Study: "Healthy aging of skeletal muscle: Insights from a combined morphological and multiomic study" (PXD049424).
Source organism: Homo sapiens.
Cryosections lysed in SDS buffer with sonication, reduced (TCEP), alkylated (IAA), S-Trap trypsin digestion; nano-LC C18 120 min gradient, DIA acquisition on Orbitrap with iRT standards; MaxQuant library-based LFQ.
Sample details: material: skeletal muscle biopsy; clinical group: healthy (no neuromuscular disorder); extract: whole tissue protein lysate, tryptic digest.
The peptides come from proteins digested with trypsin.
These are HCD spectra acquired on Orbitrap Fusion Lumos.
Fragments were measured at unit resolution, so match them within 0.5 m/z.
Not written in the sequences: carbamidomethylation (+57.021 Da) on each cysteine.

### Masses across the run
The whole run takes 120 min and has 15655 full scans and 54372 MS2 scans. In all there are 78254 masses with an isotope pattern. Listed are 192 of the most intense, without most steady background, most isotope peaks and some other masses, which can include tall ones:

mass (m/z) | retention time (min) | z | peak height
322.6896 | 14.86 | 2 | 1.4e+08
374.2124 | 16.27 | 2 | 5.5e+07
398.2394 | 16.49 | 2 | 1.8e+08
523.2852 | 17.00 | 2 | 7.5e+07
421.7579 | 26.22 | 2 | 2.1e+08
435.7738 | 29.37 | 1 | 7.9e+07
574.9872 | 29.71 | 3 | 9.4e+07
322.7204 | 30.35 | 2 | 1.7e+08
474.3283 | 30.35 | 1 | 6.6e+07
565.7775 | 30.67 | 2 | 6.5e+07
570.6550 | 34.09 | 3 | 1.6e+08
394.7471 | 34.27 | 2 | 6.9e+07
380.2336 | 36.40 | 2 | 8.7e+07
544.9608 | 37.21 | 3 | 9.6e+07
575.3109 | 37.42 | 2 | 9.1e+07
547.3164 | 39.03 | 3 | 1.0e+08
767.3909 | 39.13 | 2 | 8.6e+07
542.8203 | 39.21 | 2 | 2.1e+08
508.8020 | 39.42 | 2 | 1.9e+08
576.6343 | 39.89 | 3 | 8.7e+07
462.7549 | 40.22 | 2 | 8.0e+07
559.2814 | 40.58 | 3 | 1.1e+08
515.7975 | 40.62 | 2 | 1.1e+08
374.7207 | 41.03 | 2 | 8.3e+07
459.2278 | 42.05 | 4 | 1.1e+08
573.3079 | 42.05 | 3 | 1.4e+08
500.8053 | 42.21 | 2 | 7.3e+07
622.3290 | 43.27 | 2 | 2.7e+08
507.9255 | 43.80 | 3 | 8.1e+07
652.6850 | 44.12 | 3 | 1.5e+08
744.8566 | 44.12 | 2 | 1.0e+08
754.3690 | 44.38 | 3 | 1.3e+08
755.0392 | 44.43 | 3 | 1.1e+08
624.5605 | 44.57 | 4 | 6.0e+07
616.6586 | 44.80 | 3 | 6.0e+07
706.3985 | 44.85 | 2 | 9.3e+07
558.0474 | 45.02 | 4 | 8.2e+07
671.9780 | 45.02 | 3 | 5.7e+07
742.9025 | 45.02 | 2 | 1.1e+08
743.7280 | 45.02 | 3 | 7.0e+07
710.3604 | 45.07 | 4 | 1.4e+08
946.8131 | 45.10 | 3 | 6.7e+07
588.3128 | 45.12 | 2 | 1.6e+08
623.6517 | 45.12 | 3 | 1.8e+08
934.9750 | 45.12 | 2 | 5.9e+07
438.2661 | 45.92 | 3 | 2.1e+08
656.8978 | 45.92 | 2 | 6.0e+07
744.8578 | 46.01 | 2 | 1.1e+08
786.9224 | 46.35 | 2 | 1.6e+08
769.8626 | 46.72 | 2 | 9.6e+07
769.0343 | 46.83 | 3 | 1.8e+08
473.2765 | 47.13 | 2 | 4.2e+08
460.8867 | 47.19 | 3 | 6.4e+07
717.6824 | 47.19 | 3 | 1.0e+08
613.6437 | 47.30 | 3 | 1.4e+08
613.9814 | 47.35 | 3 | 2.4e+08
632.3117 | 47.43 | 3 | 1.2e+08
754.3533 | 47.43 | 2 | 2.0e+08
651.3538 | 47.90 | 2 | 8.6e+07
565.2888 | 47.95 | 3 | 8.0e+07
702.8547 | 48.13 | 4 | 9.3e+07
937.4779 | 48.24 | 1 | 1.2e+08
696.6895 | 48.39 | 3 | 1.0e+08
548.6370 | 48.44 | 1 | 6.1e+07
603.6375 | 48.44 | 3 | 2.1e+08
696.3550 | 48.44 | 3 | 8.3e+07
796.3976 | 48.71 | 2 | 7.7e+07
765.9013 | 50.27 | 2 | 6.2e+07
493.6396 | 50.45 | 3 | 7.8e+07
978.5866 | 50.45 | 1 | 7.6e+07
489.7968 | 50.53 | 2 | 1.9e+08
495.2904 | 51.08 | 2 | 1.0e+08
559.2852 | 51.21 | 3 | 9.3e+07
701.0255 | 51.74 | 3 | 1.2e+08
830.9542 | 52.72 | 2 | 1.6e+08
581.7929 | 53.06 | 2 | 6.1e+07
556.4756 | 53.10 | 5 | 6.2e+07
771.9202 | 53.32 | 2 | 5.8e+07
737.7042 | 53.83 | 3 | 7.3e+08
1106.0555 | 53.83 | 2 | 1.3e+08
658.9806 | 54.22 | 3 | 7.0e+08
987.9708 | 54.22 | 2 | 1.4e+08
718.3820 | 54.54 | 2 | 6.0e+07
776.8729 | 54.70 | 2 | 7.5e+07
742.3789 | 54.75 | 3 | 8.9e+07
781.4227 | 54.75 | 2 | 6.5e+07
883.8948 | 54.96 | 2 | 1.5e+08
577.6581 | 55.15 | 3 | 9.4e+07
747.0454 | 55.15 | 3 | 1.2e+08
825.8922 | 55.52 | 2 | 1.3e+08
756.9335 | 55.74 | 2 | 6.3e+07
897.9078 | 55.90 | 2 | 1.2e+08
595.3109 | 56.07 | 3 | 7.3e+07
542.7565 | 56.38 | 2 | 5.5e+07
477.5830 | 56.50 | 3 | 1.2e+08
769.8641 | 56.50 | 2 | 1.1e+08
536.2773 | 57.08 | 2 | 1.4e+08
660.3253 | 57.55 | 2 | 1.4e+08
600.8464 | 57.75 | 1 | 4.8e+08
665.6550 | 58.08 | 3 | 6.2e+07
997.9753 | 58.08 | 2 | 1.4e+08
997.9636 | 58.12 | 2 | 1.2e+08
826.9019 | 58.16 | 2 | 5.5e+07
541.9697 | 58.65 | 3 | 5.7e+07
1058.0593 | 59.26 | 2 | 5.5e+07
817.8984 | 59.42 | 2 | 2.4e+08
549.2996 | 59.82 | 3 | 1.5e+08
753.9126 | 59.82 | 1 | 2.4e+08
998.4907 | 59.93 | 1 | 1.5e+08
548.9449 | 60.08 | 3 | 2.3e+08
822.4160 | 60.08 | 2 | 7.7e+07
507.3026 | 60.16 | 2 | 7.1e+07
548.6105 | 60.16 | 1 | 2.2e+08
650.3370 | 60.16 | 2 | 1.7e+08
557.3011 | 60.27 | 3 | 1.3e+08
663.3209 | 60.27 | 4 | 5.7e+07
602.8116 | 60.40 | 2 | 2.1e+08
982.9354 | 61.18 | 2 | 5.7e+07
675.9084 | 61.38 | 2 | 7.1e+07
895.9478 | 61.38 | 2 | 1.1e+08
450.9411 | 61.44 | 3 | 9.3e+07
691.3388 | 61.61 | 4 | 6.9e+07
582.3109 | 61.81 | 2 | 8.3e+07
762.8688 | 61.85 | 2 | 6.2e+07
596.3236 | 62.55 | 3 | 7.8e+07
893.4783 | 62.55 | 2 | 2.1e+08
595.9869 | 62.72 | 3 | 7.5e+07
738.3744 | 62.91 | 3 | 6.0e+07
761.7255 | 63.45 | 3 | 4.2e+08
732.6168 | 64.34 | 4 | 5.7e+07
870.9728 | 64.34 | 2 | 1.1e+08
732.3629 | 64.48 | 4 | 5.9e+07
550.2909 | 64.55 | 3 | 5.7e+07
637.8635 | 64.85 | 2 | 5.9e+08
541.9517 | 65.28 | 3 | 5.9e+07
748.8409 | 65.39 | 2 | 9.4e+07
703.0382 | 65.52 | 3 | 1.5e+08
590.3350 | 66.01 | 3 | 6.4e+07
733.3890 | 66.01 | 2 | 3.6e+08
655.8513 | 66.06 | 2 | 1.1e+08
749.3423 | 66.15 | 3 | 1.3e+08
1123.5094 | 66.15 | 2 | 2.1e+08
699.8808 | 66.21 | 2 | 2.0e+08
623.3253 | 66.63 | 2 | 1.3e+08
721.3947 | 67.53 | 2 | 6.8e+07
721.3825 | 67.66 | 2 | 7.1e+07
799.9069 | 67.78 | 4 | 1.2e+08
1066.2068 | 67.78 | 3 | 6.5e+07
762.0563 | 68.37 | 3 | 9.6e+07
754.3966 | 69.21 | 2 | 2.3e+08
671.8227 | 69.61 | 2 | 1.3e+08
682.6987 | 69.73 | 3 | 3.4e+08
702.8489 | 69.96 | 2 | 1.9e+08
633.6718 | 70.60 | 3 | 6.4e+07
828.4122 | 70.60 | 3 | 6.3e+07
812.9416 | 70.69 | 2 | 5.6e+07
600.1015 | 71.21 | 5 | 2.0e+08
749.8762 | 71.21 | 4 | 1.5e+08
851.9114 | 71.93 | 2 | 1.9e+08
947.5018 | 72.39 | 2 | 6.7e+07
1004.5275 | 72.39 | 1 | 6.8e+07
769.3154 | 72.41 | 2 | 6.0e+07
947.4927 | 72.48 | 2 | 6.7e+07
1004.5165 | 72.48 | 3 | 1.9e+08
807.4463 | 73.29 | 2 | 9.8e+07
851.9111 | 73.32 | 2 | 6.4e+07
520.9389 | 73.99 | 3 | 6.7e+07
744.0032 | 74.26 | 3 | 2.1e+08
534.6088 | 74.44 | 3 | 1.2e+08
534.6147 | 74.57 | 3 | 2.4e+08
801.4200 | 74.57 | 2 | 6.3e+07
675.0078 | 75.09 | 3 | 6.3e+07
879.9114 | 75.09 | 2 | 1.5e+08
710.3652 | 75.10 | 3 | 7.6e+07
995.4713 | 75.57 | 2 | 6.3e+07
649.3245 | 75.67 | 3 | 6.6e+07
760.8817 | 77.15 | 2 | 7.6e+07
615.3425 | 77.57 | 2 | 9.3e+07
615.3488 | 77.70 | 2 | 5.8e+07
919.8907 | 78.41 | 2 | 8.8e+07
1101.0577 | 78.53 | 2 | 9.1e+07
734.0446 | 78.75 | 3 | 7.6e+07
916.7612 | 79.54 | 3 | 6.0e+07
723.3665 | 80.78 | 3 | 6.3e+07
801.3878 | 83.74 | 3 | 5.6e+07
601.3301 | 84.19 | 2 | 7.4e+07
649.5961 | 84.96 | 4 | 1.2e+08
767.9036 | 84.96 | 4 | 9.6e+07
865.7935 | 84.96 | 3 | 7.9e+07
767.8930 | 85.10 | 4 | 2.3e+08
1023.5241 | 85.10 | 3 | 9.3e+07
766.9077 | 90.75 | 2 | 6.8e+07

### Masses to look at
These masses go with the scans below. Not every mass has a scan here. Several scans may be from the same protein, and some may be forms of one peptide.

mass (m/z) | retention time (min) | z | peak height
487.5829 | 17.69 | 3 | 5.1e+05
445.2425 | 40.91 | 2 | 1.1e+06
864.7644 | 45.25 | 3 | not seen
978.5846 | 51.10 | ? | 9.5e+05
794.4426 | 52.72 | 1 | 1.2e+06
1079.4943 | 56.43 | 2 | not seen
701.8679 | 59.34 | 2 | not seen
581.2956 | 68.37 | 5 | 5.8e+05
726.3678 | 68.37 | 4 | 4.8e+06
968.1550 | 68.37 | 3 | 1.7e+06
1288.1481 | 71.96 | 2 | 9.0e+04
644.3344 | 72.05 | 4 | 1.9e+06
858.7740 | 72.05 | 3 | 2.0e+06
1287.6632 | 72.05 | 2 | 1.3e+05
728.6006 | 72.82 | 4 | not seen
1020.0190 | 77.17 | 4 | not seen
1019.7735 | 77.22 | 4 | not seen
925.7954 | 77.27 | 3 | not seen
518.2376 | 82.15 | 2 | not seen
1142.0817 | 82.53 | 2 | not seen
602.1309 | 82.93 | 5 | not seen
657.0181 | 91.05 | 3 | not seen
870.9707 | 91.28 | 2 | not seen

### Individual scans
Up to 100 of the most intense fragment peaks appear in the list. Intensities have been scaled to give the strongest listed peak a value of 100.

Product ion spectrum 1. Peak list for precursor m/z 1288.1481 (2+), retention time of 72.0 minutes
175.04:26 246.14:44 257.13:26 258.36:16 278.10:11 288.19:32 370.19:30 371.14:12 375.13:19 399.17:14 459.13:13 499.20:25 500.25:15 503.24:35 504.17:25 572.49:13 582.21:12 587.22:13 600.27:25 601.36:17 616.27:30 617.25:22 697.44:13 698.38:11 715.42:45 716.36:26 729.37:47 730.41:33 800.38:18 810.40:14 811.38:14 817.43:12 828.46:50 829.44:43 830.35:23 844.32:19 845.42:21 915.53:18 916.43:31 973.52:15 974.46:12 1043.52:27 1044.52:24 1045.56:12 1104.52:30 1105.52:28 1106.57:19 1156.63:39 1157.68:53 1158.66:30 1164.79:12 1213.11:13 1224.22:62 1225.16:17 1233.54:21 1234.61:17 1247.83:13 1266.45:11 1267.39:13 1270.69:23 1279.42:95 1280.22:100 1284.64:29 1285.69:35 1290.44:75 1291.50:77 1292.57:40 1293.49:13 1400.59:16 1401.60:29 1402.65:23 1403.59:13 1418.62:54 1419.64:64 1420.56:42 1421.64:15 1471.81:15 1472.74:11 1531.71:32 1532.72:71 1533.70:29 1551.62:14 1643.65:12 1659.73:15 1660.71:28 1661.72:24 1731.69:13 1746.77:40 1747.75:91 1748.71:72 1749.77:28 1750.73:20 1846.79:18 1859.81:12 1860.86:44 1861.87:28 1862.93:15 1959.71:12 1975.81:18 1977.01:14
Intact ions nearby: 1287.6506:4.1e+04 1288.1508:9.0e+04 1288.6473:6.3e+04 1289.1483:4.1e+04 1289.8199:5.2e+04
Proposed peptide: KKLETDISQIQ(deam)GEMEDIIQEAR
Match confidence: weak
Next best: KKLETDISQ(deam)IQGEMEDIIQEAR - very weak; KKLETDISQIQGEMEDIIQ(deam)EAR - very weak
The fragments leave the site open.
Assignments under the best match:
  175.04 y1
  246.14 y2
  257.13 b2
  370.19 b3
  375.13 y3
  499.20 b4
  503.24 y4
  600.27 b5
  616.27 y5
  697.44 b6-H2O
  715.42 b6
  716.36 b6 iso1
  729.37 y6
  800.38 a7
  810.40 b7-H2O
  811.38 b7-NH3
  828.46 b7
  844.32 y7
  915.53 b8
  973.52 y8
  974.46 y8 iso1
  1043.52 b9
  1104.52 y9
  1156.63 b10
  1224.22 y21^2
  1233.54 y10
  1234.61 y10 iso1
  1279.42 precursor-H2O^2
  1285.69 b11
  1290.44 y11
  1401.60 y12-H2O
  1402.65 y12-H2O iso1
  1419.64 y12
  1420.56 y12 iso1
  1471.81 b13
  1472.74 b13 iso1
  1532.72 y13
  1533.70 y13 iso1
  1660.71 y14
  1661.72 y14 iso1
  1731.69 b15
  1747.75 y15
  1748.71 y15 iso1
  1846.79 b16
  1860.86 y16
  1861.87 y16 iso1
  1975.81 y17
  1977.01 y17 iso1

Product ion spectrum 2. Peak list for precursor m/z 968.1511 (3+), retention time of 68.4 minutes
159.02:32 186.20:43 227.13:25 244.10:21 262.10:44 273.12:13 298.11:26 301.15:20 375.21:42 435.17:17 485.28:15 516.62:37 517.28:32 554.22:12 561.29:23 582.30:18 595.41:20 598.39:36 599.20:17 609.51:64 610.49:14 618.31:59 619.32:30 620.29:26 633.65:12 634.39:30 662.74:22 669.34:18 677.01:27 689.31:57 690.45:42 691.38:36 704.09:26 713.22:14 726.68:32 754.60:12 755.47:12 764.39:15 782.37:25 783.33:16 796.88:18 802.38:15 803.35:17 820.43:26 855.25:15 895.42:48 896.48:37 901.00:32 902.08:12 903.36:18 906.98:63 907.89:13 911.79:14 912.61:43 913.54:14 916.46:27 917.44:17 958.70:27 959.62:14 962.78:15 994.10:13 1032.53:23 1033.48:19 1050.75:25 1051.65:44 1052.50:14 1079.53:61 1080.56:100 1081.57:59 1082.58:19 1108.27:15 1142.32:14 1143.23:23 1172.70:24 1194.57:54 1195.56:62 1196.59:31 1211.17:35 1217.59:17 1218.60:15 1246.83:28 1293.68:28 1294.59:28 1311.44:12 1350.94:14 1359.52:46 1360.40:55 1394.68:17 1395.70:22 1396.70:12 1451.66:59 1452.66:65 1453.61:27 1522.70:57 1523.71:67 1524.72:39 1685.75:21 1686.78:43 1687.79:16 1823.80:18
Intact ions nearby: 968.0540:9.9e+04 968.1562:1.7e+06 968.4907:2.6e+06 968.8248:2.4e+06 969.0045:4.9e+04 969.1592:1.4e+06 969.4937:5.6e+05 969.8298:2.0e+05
Proposed peptide: GKPEAHFSLIHYAGTVDYNIAGWLDK
Match confidence: very strong
Assignments:
  159.02 imm(W)
  186.20 b2
  244.10 y2-H2O
  262.10 y2
  375.21 y3
  561.29 y4
  609.51 b11^2
  618.31 y5
  619.32 y5 iso1
  689.31 y6
  726.68 y13^2 or b13^2
  796.88 b15-NH3^2 or b15-H2O^2
  802.38 y7
  855.25 b16^2
  912.61 b17^2
  916.46 y8
  917.44 y8 iso1
  994.10 b18^2
  1079.53 y9
  1080.56 b10
  1081.57 b10 iso1
  1142.32 y20^2
  1143.23 b21^2
  1194.57 y10
  1217.59 b11
  1218.60 b11 iso1
  1293.68 y11
  1294.59 y11 iso1
  1359.52 y24^2
  1394.68 y12
  1451.66 y13
  1452.66 y13 iso1
  1522.70 y14
  1523.71 y14 iso1
  1685.75 y15
  1823.80 b17

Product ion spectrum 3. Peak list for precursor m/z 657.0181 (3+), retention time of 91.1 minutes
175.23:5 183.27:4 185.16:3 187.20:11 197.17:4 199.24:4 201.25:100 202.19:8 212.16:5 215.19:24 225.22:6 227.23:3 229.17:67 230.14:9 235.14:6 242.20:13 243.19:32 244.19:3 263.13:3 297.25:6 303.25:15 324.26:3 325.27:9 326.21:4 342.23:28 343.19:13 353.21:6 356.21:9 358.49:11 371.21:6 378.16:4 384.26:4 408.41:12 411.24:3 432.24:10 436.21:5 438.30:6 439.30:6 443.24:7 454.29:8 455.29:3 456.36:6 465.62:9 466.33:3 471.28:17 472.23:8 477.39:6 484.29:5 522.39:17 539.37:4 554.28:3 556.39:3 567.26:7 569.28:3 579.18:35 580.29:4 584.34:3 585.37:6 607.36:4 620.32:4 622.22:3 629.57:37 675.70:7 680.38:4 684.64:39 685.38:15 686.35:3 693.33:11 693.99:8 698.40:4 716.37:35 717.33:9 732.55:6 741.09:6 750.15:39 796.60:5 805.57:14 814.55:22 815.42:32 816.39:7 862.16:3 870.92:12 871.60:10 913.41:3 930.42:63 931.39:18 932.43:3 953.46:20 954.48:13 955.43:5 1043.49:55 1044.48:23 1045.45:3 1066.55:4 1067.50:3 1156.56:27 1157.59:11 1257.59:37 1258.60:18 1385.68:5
Proposed peptide: DLLELQTLIDVHFEQR
Match confidence: very strong
Assignments:
  175.23 y1
  201.25 a2
  229.17 b2
  303.25 y2
  324.26 b3-H2O
  342.23 b3
  408.41 y6^2
  432.24 y3
  443.24 a4
  471.28 b4
  522.39 y8^2
  579.18 y4 or y9^2
  584.34 b5
  629.57 y10^2
  693.33 y11^2
  698.40 y5-H2O
  716.37 y5
  717.33 y5 iso1
  750.15 y12^2
  805.57 y13-H2O^2
  814.55 y13^2
  815.42 y6
  816.39 y6 iso1
  870.92 y14^2
  913.41 y7-NH3
  930.42 y7
  931.39 y7 iso1
  1043.49 y8
  1044.48 y8 iso1
  1156.56 y9
  1157.59 y9 iso1
  1257.59 y10
  1258.60 y10 iso1
  1385.68 y11

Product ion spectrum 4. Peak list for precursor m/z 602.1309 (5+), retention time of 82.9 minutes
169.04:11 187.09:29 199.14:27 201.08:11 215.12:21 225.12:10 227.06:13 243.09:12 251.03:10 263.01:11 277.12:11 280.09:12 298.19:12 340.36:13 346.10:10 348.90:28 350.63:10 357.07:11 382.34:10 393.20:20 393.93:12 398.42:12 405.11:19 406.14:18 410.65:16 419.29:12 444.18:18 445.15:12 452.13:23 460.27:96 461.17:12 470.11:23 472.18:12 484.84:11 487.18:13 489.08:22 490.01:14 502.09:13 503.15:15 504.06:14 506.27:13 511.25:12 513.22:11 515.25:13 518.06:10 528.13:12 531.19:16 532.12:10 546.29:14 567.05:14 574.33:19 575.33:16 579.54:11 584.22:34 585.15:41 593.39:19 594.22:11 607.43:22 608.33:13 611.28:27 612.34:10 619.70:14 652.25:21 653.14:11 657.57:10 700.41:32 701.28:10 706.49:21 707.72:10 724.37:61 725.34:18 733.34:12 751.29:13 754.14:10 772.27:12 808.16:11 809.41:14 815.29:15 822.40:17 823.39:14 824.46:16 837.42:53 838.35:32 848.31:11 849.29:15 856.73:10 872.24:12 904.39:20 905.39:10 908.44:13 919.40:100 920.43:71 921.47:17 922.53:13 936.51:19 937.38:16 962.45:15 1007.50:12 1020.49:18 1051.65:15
Proposed peptide: LLSHCLLVTLAAHLPAEFTPAVHASLD(-h2o)K
Match confidence: moderate
Next best: LLSHCLLVTLAAHLPAEFTPAVHAS(-h2o)LDK - very weak
The fragments leave the site open.
Assignments under the best match:
  199.14 a2
  227.06 b2 or y2-NH3
  444.18 y4
  460.27 y9^2
  515.25 y5
  584.22 y11^2
  611.28 b5
  612.34 b5 iso1
  652.25 y6
  653.14 y6 iso1
  724.37 b6
  725.34 b6 iso1
  733.34 y7-H2O or y14^2
  751.29 y7
  822.40 y8
  837.42 b7
  838.35 b7 iso1
  919.40 y9
  936.51 b8
  1020.49 y10

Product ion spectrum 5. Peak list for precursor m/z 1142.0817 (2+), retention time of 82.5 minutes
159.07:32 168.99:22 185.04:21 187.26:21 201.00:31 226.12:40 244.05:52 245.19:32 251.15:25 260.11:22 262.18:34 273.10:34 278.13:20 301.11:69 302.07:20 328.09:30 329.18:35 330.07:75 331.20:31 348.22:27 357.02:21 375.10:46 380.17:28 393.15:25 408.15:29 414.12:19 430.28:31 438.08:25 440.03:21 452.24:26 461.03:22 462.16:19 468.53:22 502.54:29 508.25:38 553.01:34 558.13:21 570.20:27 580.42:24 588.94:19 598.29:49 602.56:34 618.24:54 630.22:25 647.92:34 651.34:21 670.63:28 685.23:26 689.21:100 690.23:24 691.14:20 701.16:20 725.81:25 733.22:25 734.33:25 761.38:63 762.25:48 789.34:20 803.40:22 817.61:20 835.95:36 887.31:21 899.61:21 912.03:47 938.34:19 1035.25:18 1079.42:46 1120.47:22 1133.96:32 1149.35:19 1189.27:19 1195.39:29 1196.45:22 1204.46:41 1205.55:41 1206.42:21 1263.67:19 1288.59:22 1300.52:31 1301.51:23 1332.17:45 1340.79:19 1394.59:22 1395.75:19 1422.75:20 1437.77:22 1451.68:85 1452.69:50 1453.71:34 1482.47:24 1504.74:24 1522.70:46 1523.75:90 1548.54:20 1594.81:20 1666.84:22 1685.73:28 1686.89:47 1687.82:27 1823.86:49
Compared with scan 2, the neutral mass is about 619.28 Da lighter. Shared peaks include scan 2's y3, y5, y6, y9, y12, y13, y14 and y15. Moved by the same mass: that scan's b10 to 461.03 (b4 here), b11 to 598.29 (b5 here), b17 to 1204.46 (b11 here).
Proposed peptide: FSLIHYAGTVDYNIAGWLDK
Match confidence: very strong
Assignments:
  159.07 imm(W)
  262.18 y2
  330.07 b3-H2O
  348.22 b3
  375.10 y3
  461.03 b4
  570.20 a5
  580.42 b5-H2O
  598.29 b5
  618.24 y5
  689.21 y6
  690.23 y6 iso1
  733.22 a6
  761.38 b6
  912.03 y16^2
  1079.42 y9
  1204.46 b11
  1394.59 y12
  1395.75 y12 iso1
  1451.68 y13
  1452.69 y13 iso1
  1504.74 y14-H2O
  1522.70 y14
  1594.81 b14
  1685.73 y15

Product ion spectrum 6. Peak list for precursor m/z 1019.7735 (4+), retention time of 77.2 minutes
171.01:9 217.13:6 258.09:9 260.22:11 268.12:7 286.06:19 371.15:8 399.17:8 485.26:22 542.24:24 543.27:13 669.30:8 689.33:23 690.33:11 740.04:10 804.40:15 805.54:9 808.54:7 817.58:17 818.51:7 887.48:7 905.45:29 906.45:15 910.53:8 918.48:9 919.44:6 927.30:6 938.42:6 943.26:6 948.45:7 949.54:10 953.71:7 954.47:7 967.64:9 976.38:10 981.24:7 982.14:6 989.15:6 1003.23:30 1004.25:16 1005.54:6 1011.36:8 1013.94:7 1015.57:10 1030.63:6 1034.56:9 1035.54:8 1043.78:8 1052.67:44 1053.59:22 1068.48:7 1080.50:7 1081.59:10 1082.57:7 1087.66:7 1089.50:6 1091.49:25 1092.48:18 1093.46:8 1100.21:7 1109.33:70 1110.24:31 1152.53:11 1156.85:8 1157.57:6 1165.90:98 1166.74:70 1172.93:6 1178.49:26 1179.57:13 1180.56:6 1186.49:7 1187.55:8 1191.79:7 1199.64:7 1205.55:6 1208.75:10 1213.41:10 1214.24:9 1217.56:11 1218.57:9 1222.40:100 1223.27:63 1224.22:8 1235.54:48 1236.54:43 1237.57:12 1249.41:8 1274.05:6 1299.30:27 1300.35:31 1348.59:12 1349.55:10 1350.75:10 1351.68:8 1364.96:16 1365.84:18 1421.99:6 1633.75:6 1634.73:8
Proposed peptide: VAVNGVQLHYQQTGEGDHAVLLLPGMLGSGETDFGPQLK
Match confidence: very strong
Assignments:
  171.01 b2
  260.22 y2
  371.15 y3-NH3
  485.26 y4
  542.24 y5
  689.33 y6
  690.33 y6 iso1
  804.40 y7
  805.54 y7 iso1
  817.58 y16^2
  887.48 y8-H2O
  905.45 y8
  906.45 y8 iso1
  918.48 b9
  919.44 b9 iso1
  967.64 b18^2
  1003.23 b19^2
  1015.57 precursor-H2O^4
  1034.56 y9
  1052.67 b20^2
  1081.59 b10
  1082.57 b10 iso1
  1091.49 y10
  1092.48 y10 iso1
  1109.33 b21^2
  1165.90 b22^2
  1178.49 y11
  1179.57 y11 iso1
  1217.56 y12-H2O or y24-H2O^2
  1222.40 b23^2
  1235.54 y12
  1236.54 y12 iso1
  1299.30 b25^2
  1348.59 y13
  1349.55 y13 iso1
  1364.96 b26^2
  1633.75 y16

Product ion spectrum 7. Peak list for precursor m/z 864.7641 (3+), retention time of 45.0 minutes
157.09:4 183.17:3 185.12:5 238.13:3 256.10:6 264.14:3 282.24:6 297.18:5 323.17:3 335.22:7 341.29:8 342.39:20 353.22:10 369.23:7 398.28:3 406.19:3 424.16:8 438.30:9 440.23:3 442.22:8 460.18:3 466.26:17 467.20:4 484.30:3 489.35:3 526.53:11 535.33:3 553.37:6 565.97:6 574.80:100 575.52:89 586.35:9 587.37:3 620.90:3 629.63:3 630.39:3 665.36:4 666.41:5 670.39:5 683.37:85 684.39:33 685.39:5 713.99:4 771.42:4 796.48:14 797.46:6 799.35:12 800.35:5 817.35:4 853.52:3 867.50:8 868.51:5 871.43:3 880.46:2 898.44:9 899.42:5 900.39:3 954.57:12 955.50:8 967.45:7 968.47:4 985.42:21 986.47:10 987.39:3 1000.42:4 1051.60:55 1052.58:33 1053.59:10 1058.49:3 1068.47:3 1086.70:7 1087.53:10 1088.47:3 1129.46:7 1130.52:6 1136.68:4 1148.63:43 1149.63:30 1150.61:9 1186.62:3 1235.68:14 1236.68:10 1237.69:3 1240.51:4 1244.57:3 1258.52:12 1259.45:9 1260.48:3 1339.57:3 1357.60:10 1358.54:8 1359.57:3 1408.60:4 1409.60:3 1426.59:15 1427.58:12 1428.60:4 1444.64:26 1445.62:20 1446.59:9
Proposed peptide: EAGTTPAKDEEEVSPPSALPPGLGSR
Match confidence: very strong
Assignments:
  157.09 y1-H2O
  183.17 b2-H2O
  342.39 y7^2
  442.22 b5-H2O
  460.18 b5
  489.35 y5
  526.53 y11^2
  574.80 y12^2
  586.35 y6
  587.37 y6 iso1
  665.36 y7-H2O
  683.37 y7
  684.39 y7 iso1
  771.42 b15^2
  796.48 y8
  797.46 y8 iso1
  867.50 y9
  868.51 y9 iso1
  871.43 b9
  954.57 y10
  1000.42 b10
  1051.60 y11
  1129.46 b11
  1130.52 b11 iso1
  1148.63 y12
  1149.63 y12 iso1
  1235.68 y13
  1236.68 y13 iso1
  1240.51 b12-H2O
  1258.52 b12
  1259.45 b12 iso1
  1339.57 b13-H2O
  1357.60 b13
  1358.54 b13 iso1
  1426.59 b14-H2O
  1427.58 b14-H2O iso1
  1444.64 b14
  1445.62 b14 iso1

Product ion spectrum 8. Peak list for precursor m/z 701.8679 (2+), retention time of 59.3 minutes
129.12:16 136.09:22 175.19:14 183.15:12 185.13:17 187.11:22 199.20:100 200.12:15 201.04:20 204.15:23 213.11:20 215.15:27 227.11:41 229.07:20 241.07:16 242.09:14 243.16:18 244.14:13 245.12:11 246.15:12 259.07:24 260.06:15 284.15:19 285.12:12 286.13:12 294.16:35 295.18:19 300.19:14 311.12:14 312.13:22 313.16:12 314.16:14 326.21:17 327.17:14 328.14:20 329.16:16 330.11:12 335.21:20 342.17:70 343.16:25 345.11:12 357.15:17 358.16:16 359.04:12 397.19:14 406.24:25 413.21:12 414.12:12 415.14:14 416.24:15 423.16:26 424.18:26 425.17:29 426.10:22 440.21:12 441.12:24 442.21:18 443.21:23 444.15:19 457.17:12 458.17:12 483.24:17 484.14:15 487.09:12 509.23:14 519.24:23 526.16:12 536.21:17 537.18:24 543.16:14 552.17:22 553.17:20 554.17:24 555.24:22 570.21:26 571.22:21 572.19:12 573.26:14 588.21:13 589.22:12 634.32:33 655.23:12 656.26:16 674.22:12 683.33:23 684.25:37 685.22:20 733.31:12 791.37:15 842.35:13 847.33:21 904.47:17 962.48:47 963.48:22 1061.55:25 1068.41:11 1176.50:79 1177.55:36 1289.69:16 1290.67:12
Proposed peptide: LLDVQDAEIMAGK
Match confidence: very strong
Assignments:
  187.11 y2-NH3
  199.20 a2
  204.15 y2
  227.11 b2
  314.16 a3
  342.17 b3
  406.24 y4
  413.21 a4
  423.16 b4-H2O
  441.12 b4
  519.24 y5
  552.17 b5-NH3
  684.25 b6
  685.22 b6 iso1
  962.48 y9
  963.48 y9 iso1
  1061.55 y10
  1176.50 y11
  1177.55 y11 iso1
  1289.69 y12
  1290.67 y12 iso1

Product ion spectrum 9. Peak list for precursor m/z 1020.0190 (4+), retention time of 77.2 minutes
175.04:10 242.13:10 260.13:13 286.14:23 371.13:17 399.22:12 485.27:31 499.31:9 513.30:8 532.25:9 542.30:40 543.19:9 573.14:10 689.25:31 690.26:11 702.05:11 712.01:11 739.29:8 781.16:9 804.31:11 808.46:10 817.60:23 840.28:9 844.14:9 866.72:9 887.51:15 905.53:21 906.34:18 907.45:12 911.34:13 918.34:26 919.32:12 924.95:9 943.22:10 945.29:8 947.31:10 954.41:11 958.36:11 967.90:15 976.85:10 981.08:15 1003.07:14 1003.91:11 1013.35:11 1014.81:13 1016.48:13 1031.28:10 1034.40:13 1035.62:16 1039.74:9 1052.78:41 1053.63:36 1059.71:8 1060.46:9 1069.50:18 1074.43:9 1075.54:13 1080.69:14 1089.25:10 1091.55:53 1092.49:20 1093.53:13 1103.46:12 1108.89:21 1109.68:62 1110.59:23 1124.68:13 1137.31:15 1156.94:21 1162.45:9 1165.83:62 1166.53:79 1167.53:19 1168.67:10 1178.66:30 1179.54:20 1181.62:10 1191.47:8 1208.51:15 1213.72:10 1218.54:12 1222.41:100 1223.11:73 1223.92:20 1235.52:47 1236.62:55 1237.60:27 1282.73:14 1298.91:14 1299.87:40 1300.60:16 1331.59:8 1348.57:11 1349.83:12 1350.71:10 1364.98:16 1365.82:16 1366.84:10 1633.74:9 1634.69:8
Proposed peptide: VAVNGVQLHYQQTGEGDHAVLLLPGMLGSGETDFGPQLK as its M+1 isotope
Match confidence: weak
Next best: VAVN(deam)GVQLHYQQTGEGDHAVLLLPGMLGSGETDFGPQLK - very weak; VAVNGVQLHYQQ(deam)TGEGDHAVLLLPGMLGSGETDFGPQLK - very weak; VAVNGVQLHYQ(deam)QTGEGDHAVLLLPGMLGSGETDFGPQLK - very weak
Assignments under the best match:
  242.13 a3 or y2-H2O
  260.13 y2
  485.27 y4
  542.30 y5
  543.19 y5 iso1
  689.25 y6
  690.26 y6 iso1
  804.31 y7
  817.60 y16^2
  887.51 y8-H2O
  905.53 y8
  918.34 b9
  919.32 b9 iso1
  1003.07 b19^2
  1016.48 y9-H2O
  1034.40 y9
  1052.78 b20^2
  1074.43 y10-NH3
  1091.55 y10
  1092.49 y10 iso1
  1108.89 b21^2
  1165.83 b22^2
  1178.66 y11
  1179.54 y11 iso1
  1222.41 b23^2
  1235.52 y12
  1331.59 y13-NH3
  1348.57 y13
  1364.98 b26^2
  1633.74 y16
  1634.69 y16 iso1

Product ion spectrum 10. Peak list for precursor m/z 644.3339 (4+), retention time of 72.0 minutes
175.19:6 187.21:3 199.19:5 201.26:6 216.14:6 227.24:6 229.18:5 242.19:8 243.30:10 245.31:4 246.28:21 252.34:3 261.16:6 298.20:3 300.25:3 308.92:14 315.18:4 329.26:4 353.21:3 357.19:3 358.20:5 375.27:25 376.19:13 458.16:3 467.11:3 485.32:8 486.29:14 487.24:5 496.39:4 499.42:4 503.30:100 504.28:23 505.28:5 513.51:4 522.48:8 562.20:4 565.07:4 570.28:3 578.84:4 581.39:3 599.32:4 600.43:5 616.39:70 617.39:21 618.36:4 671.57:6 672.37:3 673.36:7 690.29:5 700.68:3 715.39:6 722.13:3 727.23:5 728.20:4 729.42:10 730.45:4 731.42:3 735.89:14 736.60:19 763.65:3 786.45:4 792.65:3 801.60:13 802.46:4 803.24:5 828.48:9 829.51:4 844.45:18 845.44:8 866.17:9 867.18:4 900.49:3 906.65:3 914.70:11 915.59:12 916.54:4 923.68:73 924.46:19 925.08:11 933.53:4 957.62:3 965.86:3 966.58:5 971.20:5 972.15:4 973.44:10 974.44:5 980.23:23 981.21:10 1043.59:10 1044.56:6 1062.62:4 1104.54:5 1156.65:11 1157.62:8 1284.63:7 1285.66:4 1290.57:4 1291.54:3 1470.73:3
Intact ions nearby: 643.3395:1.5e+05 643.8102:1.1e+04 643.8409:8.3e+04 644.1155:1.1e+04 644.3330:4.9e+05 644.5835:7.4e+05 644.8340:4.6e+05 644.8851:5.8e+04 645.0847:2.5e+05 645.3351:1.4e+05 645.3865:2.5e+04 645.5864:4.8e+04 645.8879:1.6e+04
Proposed peptide: KKLETDISQIQGEMEDIIQEAR
Match confidence: very strong
Assignments:
  175.19 y1
  246.28 y2
  308.92 y5^2
  357.19 y3-H2O
  375.27 y3
  485.32 y4-H2O
  486.29 y4-NH3
  499.42 b4
  503.30 y4
  504.28 y4 iso1
  522.48 b9^2
  578.84 b10^2
  599.32 y5-NH3
  600.43 b5
  616.39 y5
  617.39 y5 iso1
  671.57 b12^2
  715.39 b6
  729.42 y6
  730.45 y6 iso1
  735.89 b13^2
  801.60 b14^2
  828.48 b7
  829.51 b7 iso1
  844.45 y7
  845.44 y7 iso1
  866.17 b15^2
  914.70 b16-H2O^2
  915.59 b8
  916.54 b8 iso1
  923.68 b16^2
  973.44 y8
  974.44 y8 iso1
  980.23 b17^2
  1043.59 b9
  1044.56 b9 iso1
  1104.54 y9
  1156.65 b10
  1157.62 b10 iso1
  1290.57 y11
  1291.54 y11 iso1
  1470.73 b13

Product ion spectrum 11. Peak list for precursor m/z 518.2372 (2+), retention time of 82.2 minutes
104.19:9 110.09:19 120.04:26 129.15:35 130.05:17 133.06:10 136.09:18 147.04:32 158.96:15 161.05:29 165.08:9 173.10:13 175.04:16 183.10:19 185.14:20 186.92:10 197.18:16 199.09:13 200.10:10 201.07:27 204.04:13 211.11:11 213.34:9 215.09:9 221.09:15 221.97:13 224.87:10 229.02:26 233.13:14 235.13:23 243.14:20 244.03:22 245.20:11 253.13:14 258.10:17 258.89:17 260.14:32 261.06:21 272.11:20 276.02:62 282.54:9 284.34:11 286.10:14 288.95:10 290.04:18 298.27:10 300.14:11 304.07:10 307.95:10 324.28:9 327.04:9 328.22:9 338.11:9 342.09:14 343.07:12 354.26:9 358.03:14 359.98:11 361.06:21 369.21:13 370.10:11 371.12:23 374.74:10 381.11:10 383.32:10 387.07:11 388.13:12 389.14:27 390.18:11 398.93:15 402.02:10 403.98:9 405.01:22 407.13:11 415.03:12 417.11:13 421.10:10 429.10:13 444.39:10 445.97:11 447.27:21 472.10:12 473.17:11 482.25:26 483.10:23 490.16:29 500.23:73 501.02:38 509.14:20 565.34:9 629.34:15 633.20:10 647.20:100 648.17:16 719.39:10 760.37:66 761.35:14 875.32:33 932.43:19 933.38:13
Proposed peptide: MEQEEELK
Match confidence: strong
Assignments:
  129.15 y1-H2O
  147.04 y1
  233.13 a2
  243.14 y2-NH3 or b2-H2O
  260.14 y2
  261.06 b2
  361.06 a3
  371.12 b3-H2O
  389.14 b3 or y3
  500.23 b4-H2O or y4-H2O
  509.14 precursor-H2O^2
  647.20 y5 or b5

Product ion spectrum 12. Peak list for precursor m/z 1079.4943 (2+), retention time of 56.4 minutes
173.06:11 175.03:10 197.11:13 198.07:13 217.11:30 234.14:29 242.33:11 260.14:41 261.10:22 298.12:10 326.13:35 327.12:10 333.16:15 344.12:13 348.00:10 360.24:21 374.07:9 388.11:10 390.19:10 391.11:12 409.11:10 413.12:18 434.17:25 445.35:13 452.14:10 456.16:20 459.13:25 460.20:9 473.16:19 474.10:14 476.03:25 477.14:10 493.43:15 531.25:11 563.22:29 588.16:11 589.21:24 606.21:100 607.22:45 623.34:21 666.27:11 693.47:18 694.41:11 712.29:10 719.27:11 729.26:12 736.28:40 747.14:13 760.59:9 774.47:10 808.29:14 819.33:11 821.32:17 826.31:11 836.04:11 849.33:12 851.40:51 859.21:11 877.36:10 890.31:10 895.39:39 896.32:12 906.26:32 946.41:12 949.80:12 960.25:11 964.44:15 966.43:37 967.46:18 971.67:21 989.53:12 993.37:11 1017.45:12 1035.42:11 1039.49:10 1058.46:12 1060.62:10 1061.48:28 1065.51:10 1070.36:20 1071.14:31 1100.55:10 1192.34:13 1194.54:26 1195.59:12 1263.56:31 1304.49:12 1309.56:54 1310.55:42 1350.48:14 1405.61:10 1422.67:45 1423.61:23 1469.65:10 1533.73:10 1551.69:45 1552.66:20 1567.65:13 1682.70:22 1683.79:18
Proposed peptide: SEMKMEIDDLASNMETVSK
Match confidence: very strong
Assignments:
  217.11 b2
  234.14 y2
  333.16 y3
  348.00 b3
  434.17 y4
  459.13 b4-NH3
  460.20 b4-NH3 iso1
  563.22 y5
  589.21 b5-H2O
  719.27 b6-NH3
  736.28 b6
  808.29 y7
  821.32 a7
  849.33 b7
  877.36 y8-H2O
  895.39 y8
  896.32 y8 iso1
  906.26 y16^2
  946.41 b8-H2O
  964.44 b8
  966.43 y9
  967.46 y9 iso1
  971.67 y17^2
  1061.48 y10-H2O or b9-H2O
  1070.36 precursor-H2O^2
  1194.54 y11
  1195.59 y11 iso1
  1263.56 b11
  1309.56 y12
  1310.55 y12 iso1
  1350.48 b12
  1405.61 y13-NH3
  1422.67 y13
  1423.61 y13 iso1
  1533.73 y14-H2O
  1551.69 y14
  1552.66 y14 iso1
  1567.65 a14
  1682.70 y15
  1683.79 y15 iso1

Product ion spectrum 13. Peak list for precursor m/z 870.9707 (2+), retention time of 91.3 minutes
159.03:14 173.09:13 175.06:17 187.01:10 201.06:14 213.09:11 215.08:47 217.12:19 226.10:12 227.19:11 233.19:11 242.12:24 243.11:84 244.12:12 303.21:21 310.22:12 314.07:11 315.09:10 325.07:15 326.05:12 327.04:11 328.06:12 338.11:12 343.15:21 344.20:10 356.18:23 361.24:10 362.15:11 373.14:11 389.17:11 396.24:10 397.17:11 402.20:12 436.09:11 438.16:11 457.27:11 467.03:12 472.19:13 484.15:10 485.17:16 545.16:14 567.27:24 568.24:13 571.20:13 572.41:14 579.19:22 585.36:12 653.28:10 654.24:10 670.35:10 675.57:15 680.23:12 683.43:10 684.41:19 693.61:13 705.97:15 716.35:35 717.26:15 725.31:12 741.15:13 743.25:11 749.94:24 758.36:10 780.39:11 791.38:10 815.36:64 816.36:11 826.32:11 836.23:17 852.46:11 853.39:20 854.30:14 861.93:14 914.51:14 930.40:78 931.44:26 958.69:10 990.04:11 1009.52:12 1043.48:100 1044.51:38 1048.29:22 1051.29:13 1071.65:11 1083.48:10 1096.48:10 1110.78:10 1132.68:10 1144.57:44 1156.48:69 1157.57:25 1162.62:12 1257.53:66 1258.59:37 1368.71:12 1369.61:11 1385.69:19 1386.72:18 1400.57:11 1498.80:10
Compared with scan 3, the neutral mass is about 228.11 Da lighter. The peaks in common include scan 3's y5, y6, y7, y8, y9, y10, y11 and y12^2. Moved by the same mass: that scan's b4 to 243.11 (b2 here), b5 to 356.18 (b3 here).
Proposed peptide: LELQTLIDVHFEQR
Match confidence: very strong
Assignments:
  175.06 y1
  215.08 a2
  243.11 b2
  303.21 y2
  338.11 b3-H2O
  356.18 b3
  484.15 b4
  567.27 b5-H2O
  579.19 y4
  585.36 b5
  670.35 a6
  716.35 y5
  717.26 y5 iso1
  749.94 y12^2
  815.36 y6
  816.36 y6 iso1
  861.93 precursor-H2O^2
  930.40 y7
  931.44 y7 iso1
  1043.48 y8
  1044.51 y8 iso1
  1144.57 b10-H2O
  1156.48 y9
  1157.57 y9 iso1
  1162.62 b10
  1257.53 y10
  1258.59 y10 iso1
  1385.69 y11
  1386.72 y11 iso1
  1498.80 y12

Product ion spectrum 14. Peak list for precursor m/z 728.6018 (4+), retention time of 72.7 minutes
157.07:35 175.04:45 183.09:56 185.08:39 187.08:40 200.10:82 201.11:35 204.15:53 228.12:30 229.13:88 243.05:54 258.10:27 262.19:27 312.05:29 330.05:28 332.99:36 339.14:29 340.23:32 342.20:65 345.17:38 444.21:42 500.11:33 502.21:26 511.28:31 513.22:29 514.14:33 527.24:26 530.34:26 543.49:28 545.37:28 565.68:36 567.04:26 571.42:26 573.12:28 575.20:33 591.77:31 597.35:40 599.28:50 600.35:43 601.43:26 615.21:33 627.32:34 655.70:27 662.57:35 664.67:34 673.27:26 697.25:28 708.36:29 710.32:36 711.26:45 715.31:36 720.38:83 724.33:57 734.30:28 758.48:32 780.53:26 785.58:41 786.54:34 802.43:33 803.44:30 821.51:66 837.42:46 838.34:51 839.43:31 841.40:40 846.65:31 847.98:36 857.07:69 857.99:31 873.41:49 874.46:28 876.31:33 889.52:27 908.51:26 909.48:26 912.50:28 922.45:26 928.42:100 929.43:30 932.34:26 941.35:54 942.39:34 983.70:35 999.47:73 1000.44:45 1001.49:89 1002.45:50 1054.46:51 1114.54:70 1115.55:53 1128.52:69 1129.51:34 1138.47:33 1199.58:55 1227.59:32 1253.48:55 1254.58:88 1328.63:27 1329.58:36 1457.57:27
Proposed peptide: QVEQEKSELQAALEEAEASLEHEEGK
Match confidence: very strong
Assignments:
  200.10 a2
  204.15 y2
  228.12 b2
  339.14 b3-H2O
  599.28 y5
  821.51 y15^2
  841.40 y7
  857.07 y16^2 or b15^2
  922.45 b25^3 or y25-H2O^3
  928.42 y8
  929.43 y8 iso1
  999.47 y9
  1000.44 y9 iso1
  1128.52 y10
  1129.51 y10 iso1
  1199.58 y11 or b10
  1328.63 y12
  1457.57 y13

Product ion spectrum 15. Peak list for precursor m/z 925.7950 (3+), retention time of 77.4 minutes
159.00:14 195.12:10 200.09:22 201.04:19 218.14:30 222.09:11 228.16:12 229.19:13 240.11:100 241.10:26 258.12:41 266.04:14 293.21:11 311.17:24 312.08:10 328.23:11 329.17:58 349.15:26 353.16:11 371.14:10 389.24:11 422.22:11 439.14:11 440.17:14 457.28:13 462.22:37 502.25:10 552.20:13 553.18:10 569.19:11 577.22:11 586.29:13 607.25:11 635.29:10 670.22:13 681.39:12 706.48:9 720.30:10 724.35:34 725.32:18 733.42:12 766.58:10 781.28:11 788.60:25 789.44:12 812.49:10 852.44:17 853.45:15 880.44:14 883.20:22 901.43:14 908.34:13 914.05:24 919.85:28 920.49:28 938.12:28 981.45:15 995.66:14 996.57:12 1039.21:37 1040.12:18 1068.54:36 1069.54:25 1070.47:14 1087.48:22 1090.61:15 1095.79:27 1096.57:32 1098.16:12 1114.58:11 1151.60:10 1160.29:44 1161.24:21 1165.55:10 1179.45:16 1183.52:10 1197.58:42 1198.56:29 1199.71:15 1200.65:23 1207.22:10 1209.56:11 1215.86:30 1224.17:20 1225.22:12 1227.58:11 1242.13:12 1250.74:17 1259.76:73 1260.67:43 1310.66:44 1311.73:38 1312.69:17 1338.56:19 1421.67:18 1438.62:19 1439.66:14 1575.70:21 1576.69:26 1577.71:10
Proposed peptide: EKAQELSDWIHQLESEKFDLMAK
Match confidence: very strong
Assignments:
  159.00 imm(W)
  200.09 y2-H2O
  218.14 y2
  229.19 b4^2
  240.11 b2-H2O
  258.12 b2
  311.17 b3-H2O
  329.17 b3
  349.15 y3
  440.17 b4-NH3
  457.28 b4
  462.22 y4
  577.22 y5
  586.29 b5
  681.39 b6-H2O
  724.35 y6
  725.32 y6 iso1
  733.42 b12^2
  788.60 y13^2
  852.44 y7
  901.43 b8
  919.85 precursor-H2O^3
  938.12 y15^2
  981.45 y8
  995.66 y16^2
  1039.21 y17^2
  1068.54 y9
  1069.54 y9 iso1
  1087.48 b9
  1095.79 y18^2
  1160.29 y19^2
  1183.52 b10-NH3
  1197.58 y10
  1198.56 y10 iso1
  1200.65 b10
  1224.17 y20^2
  1259.76 y21^2
  1310.66 y11
  1311.73 y11 iso1
  1421.67 y12-NH3
  1438.62 y12
  1439.66 y12 iso1
  1575.70 y13

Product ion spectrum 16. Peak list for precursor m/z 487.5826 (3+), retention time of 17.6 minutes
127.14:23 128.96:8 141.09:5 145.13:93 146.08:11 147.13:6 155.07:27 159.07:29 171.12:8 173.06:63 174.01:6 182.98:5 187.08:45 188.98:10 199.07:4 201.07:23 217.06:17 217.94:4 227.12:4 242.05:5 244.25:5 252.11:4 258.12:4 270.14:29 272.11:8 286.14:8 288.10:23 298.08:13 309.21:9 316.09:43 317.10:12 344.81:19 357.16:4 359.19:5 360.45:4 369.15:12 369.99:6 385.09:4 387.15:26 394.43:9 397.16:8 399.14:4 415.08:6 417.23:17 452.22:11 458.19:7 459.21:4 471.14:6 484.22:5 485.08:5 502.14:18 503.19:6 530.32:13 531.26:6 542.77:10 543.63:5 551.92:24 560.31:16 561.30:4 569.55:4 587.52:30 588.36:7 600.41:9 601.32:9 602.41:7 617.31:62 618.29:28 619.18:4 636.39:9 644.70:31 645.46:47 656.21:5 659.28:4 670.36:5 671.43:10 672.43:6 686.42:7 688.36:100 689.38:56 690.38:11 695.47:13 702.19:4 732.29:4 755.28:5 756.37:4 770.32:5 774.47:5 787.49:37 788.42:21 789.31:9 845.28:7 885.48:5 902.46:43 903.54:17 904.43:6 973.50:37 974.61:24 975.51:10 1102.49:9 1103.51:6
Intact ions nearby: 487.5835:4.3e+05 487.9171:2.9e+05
Proposed peptide: LGSTPTSGASIDPEK as its M+1 isotope
Match confidence: very strong
Assignments:
  171.12 b2
  187.08 y3^2
  344.81 y6^2
  359.19 b4
  387.15 b9^2
  452.22 y9^2
  601.32 y5
  645.46 y13^2
  670.36 y6-H2O
  688.36 y6
  689.38 y6 iso1

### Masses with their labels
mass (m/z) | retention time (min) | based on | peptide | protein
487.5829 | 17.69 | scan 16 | LGSTPTSGASIDPEK as its M+1 isotope | ADGRV1
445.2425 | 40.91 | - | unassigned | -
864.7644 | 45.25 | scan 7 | EAGTTPAKDEEEVSPPSALPPGLGSR | MYBPC1 (or a close relative)
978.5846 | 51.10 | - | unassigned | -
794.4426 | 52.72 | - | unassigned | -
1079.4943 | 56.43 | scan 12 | SEMKMEIDDLASNMETVSK | MYH1
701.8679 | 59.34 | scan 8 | LLDVQDAEIMAGK | ADGRV1
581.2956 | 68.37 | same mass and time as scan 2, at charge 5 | GKPEAHFSLIHYAGTVDYNIAGWLDK | MYH1
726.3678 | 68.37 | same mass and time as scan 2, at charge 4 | GKPEAHFSLIHYAGTVDYNIAGWLDK | MYH1
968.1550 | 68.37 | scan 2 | GKPEAHFSLIHYAGTVDYNIAGWLDK | MYH1
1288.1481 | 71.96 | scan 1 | KKLETDISQIQ(deam)GEMEDIIQEAR (site uncertain) | MYH1
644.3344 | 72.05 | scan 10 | KKLETDISQIQGEMEDIIQEAR | MYH1
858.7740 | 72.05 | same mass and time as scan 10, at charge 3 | KKLETDISQIQGEMEDIIQEAR | MYH1
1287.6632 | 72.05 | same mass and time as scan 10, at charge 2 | KKLETDISQIQGEMEDIIQEAR | MYH1
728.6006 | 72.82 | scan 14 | QVEQEKSELQAALEEAEASLEHEEGK | MYH1
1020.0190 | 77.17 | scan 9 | VAVNGVQLHYQQTGEGDHAVLLLPGMLGSGETDFGPQLK as its M+1 isotope (modification uncertain) | BPHL
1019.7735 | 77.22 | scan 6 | VAVNGVQLHYQQTGEGDHAVLLLPGMLGSGETDFGPQLK | BPHL
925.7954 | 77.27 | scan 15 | EKAQELSDWIHQLESEKFDLMAK | TNNT1
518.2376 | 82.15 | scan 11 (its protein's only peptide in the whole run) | MEQEEELK | CFAP45 (rests on one peptide)
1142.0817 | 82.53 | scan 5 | FSLIHYAGTVDYNIAGWLDK | MYH1
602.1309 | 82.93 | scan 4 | LLSHCLLVTLAAHLPAEFTPAVHASLD(-h2o)K (site uncertain) | HBA1 (or a close relative)
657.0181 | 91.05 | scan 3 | DLLELQTLIDVHFEQR | TNNT1
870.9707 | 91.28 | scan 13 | LELQTLIDVHFEQR | TNNT1

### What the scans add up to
- Scans 1, 2, 5, 10, 12 and 14: 5 peptides of Myosin-1 (MYH1, P12882). These scans cover residues 574-599, 1226-1244, 1536-1561 and 1732-1753 of its 1939 residues.
- Scans 3, 13 and 15: 3 peptides of Troponin T, slow skeletal muscle (TNNT1, P13805). These scans cover residues 74-89 and 221-243 of its 278 residues.
- Scans 8 and 16: 2 peptides of Adhesion G-protein coupled receptor V1 (ADGRV1, Q8WXG9). These scans cover residues 1675-1689 and 5777-5789 of its 6306 residues.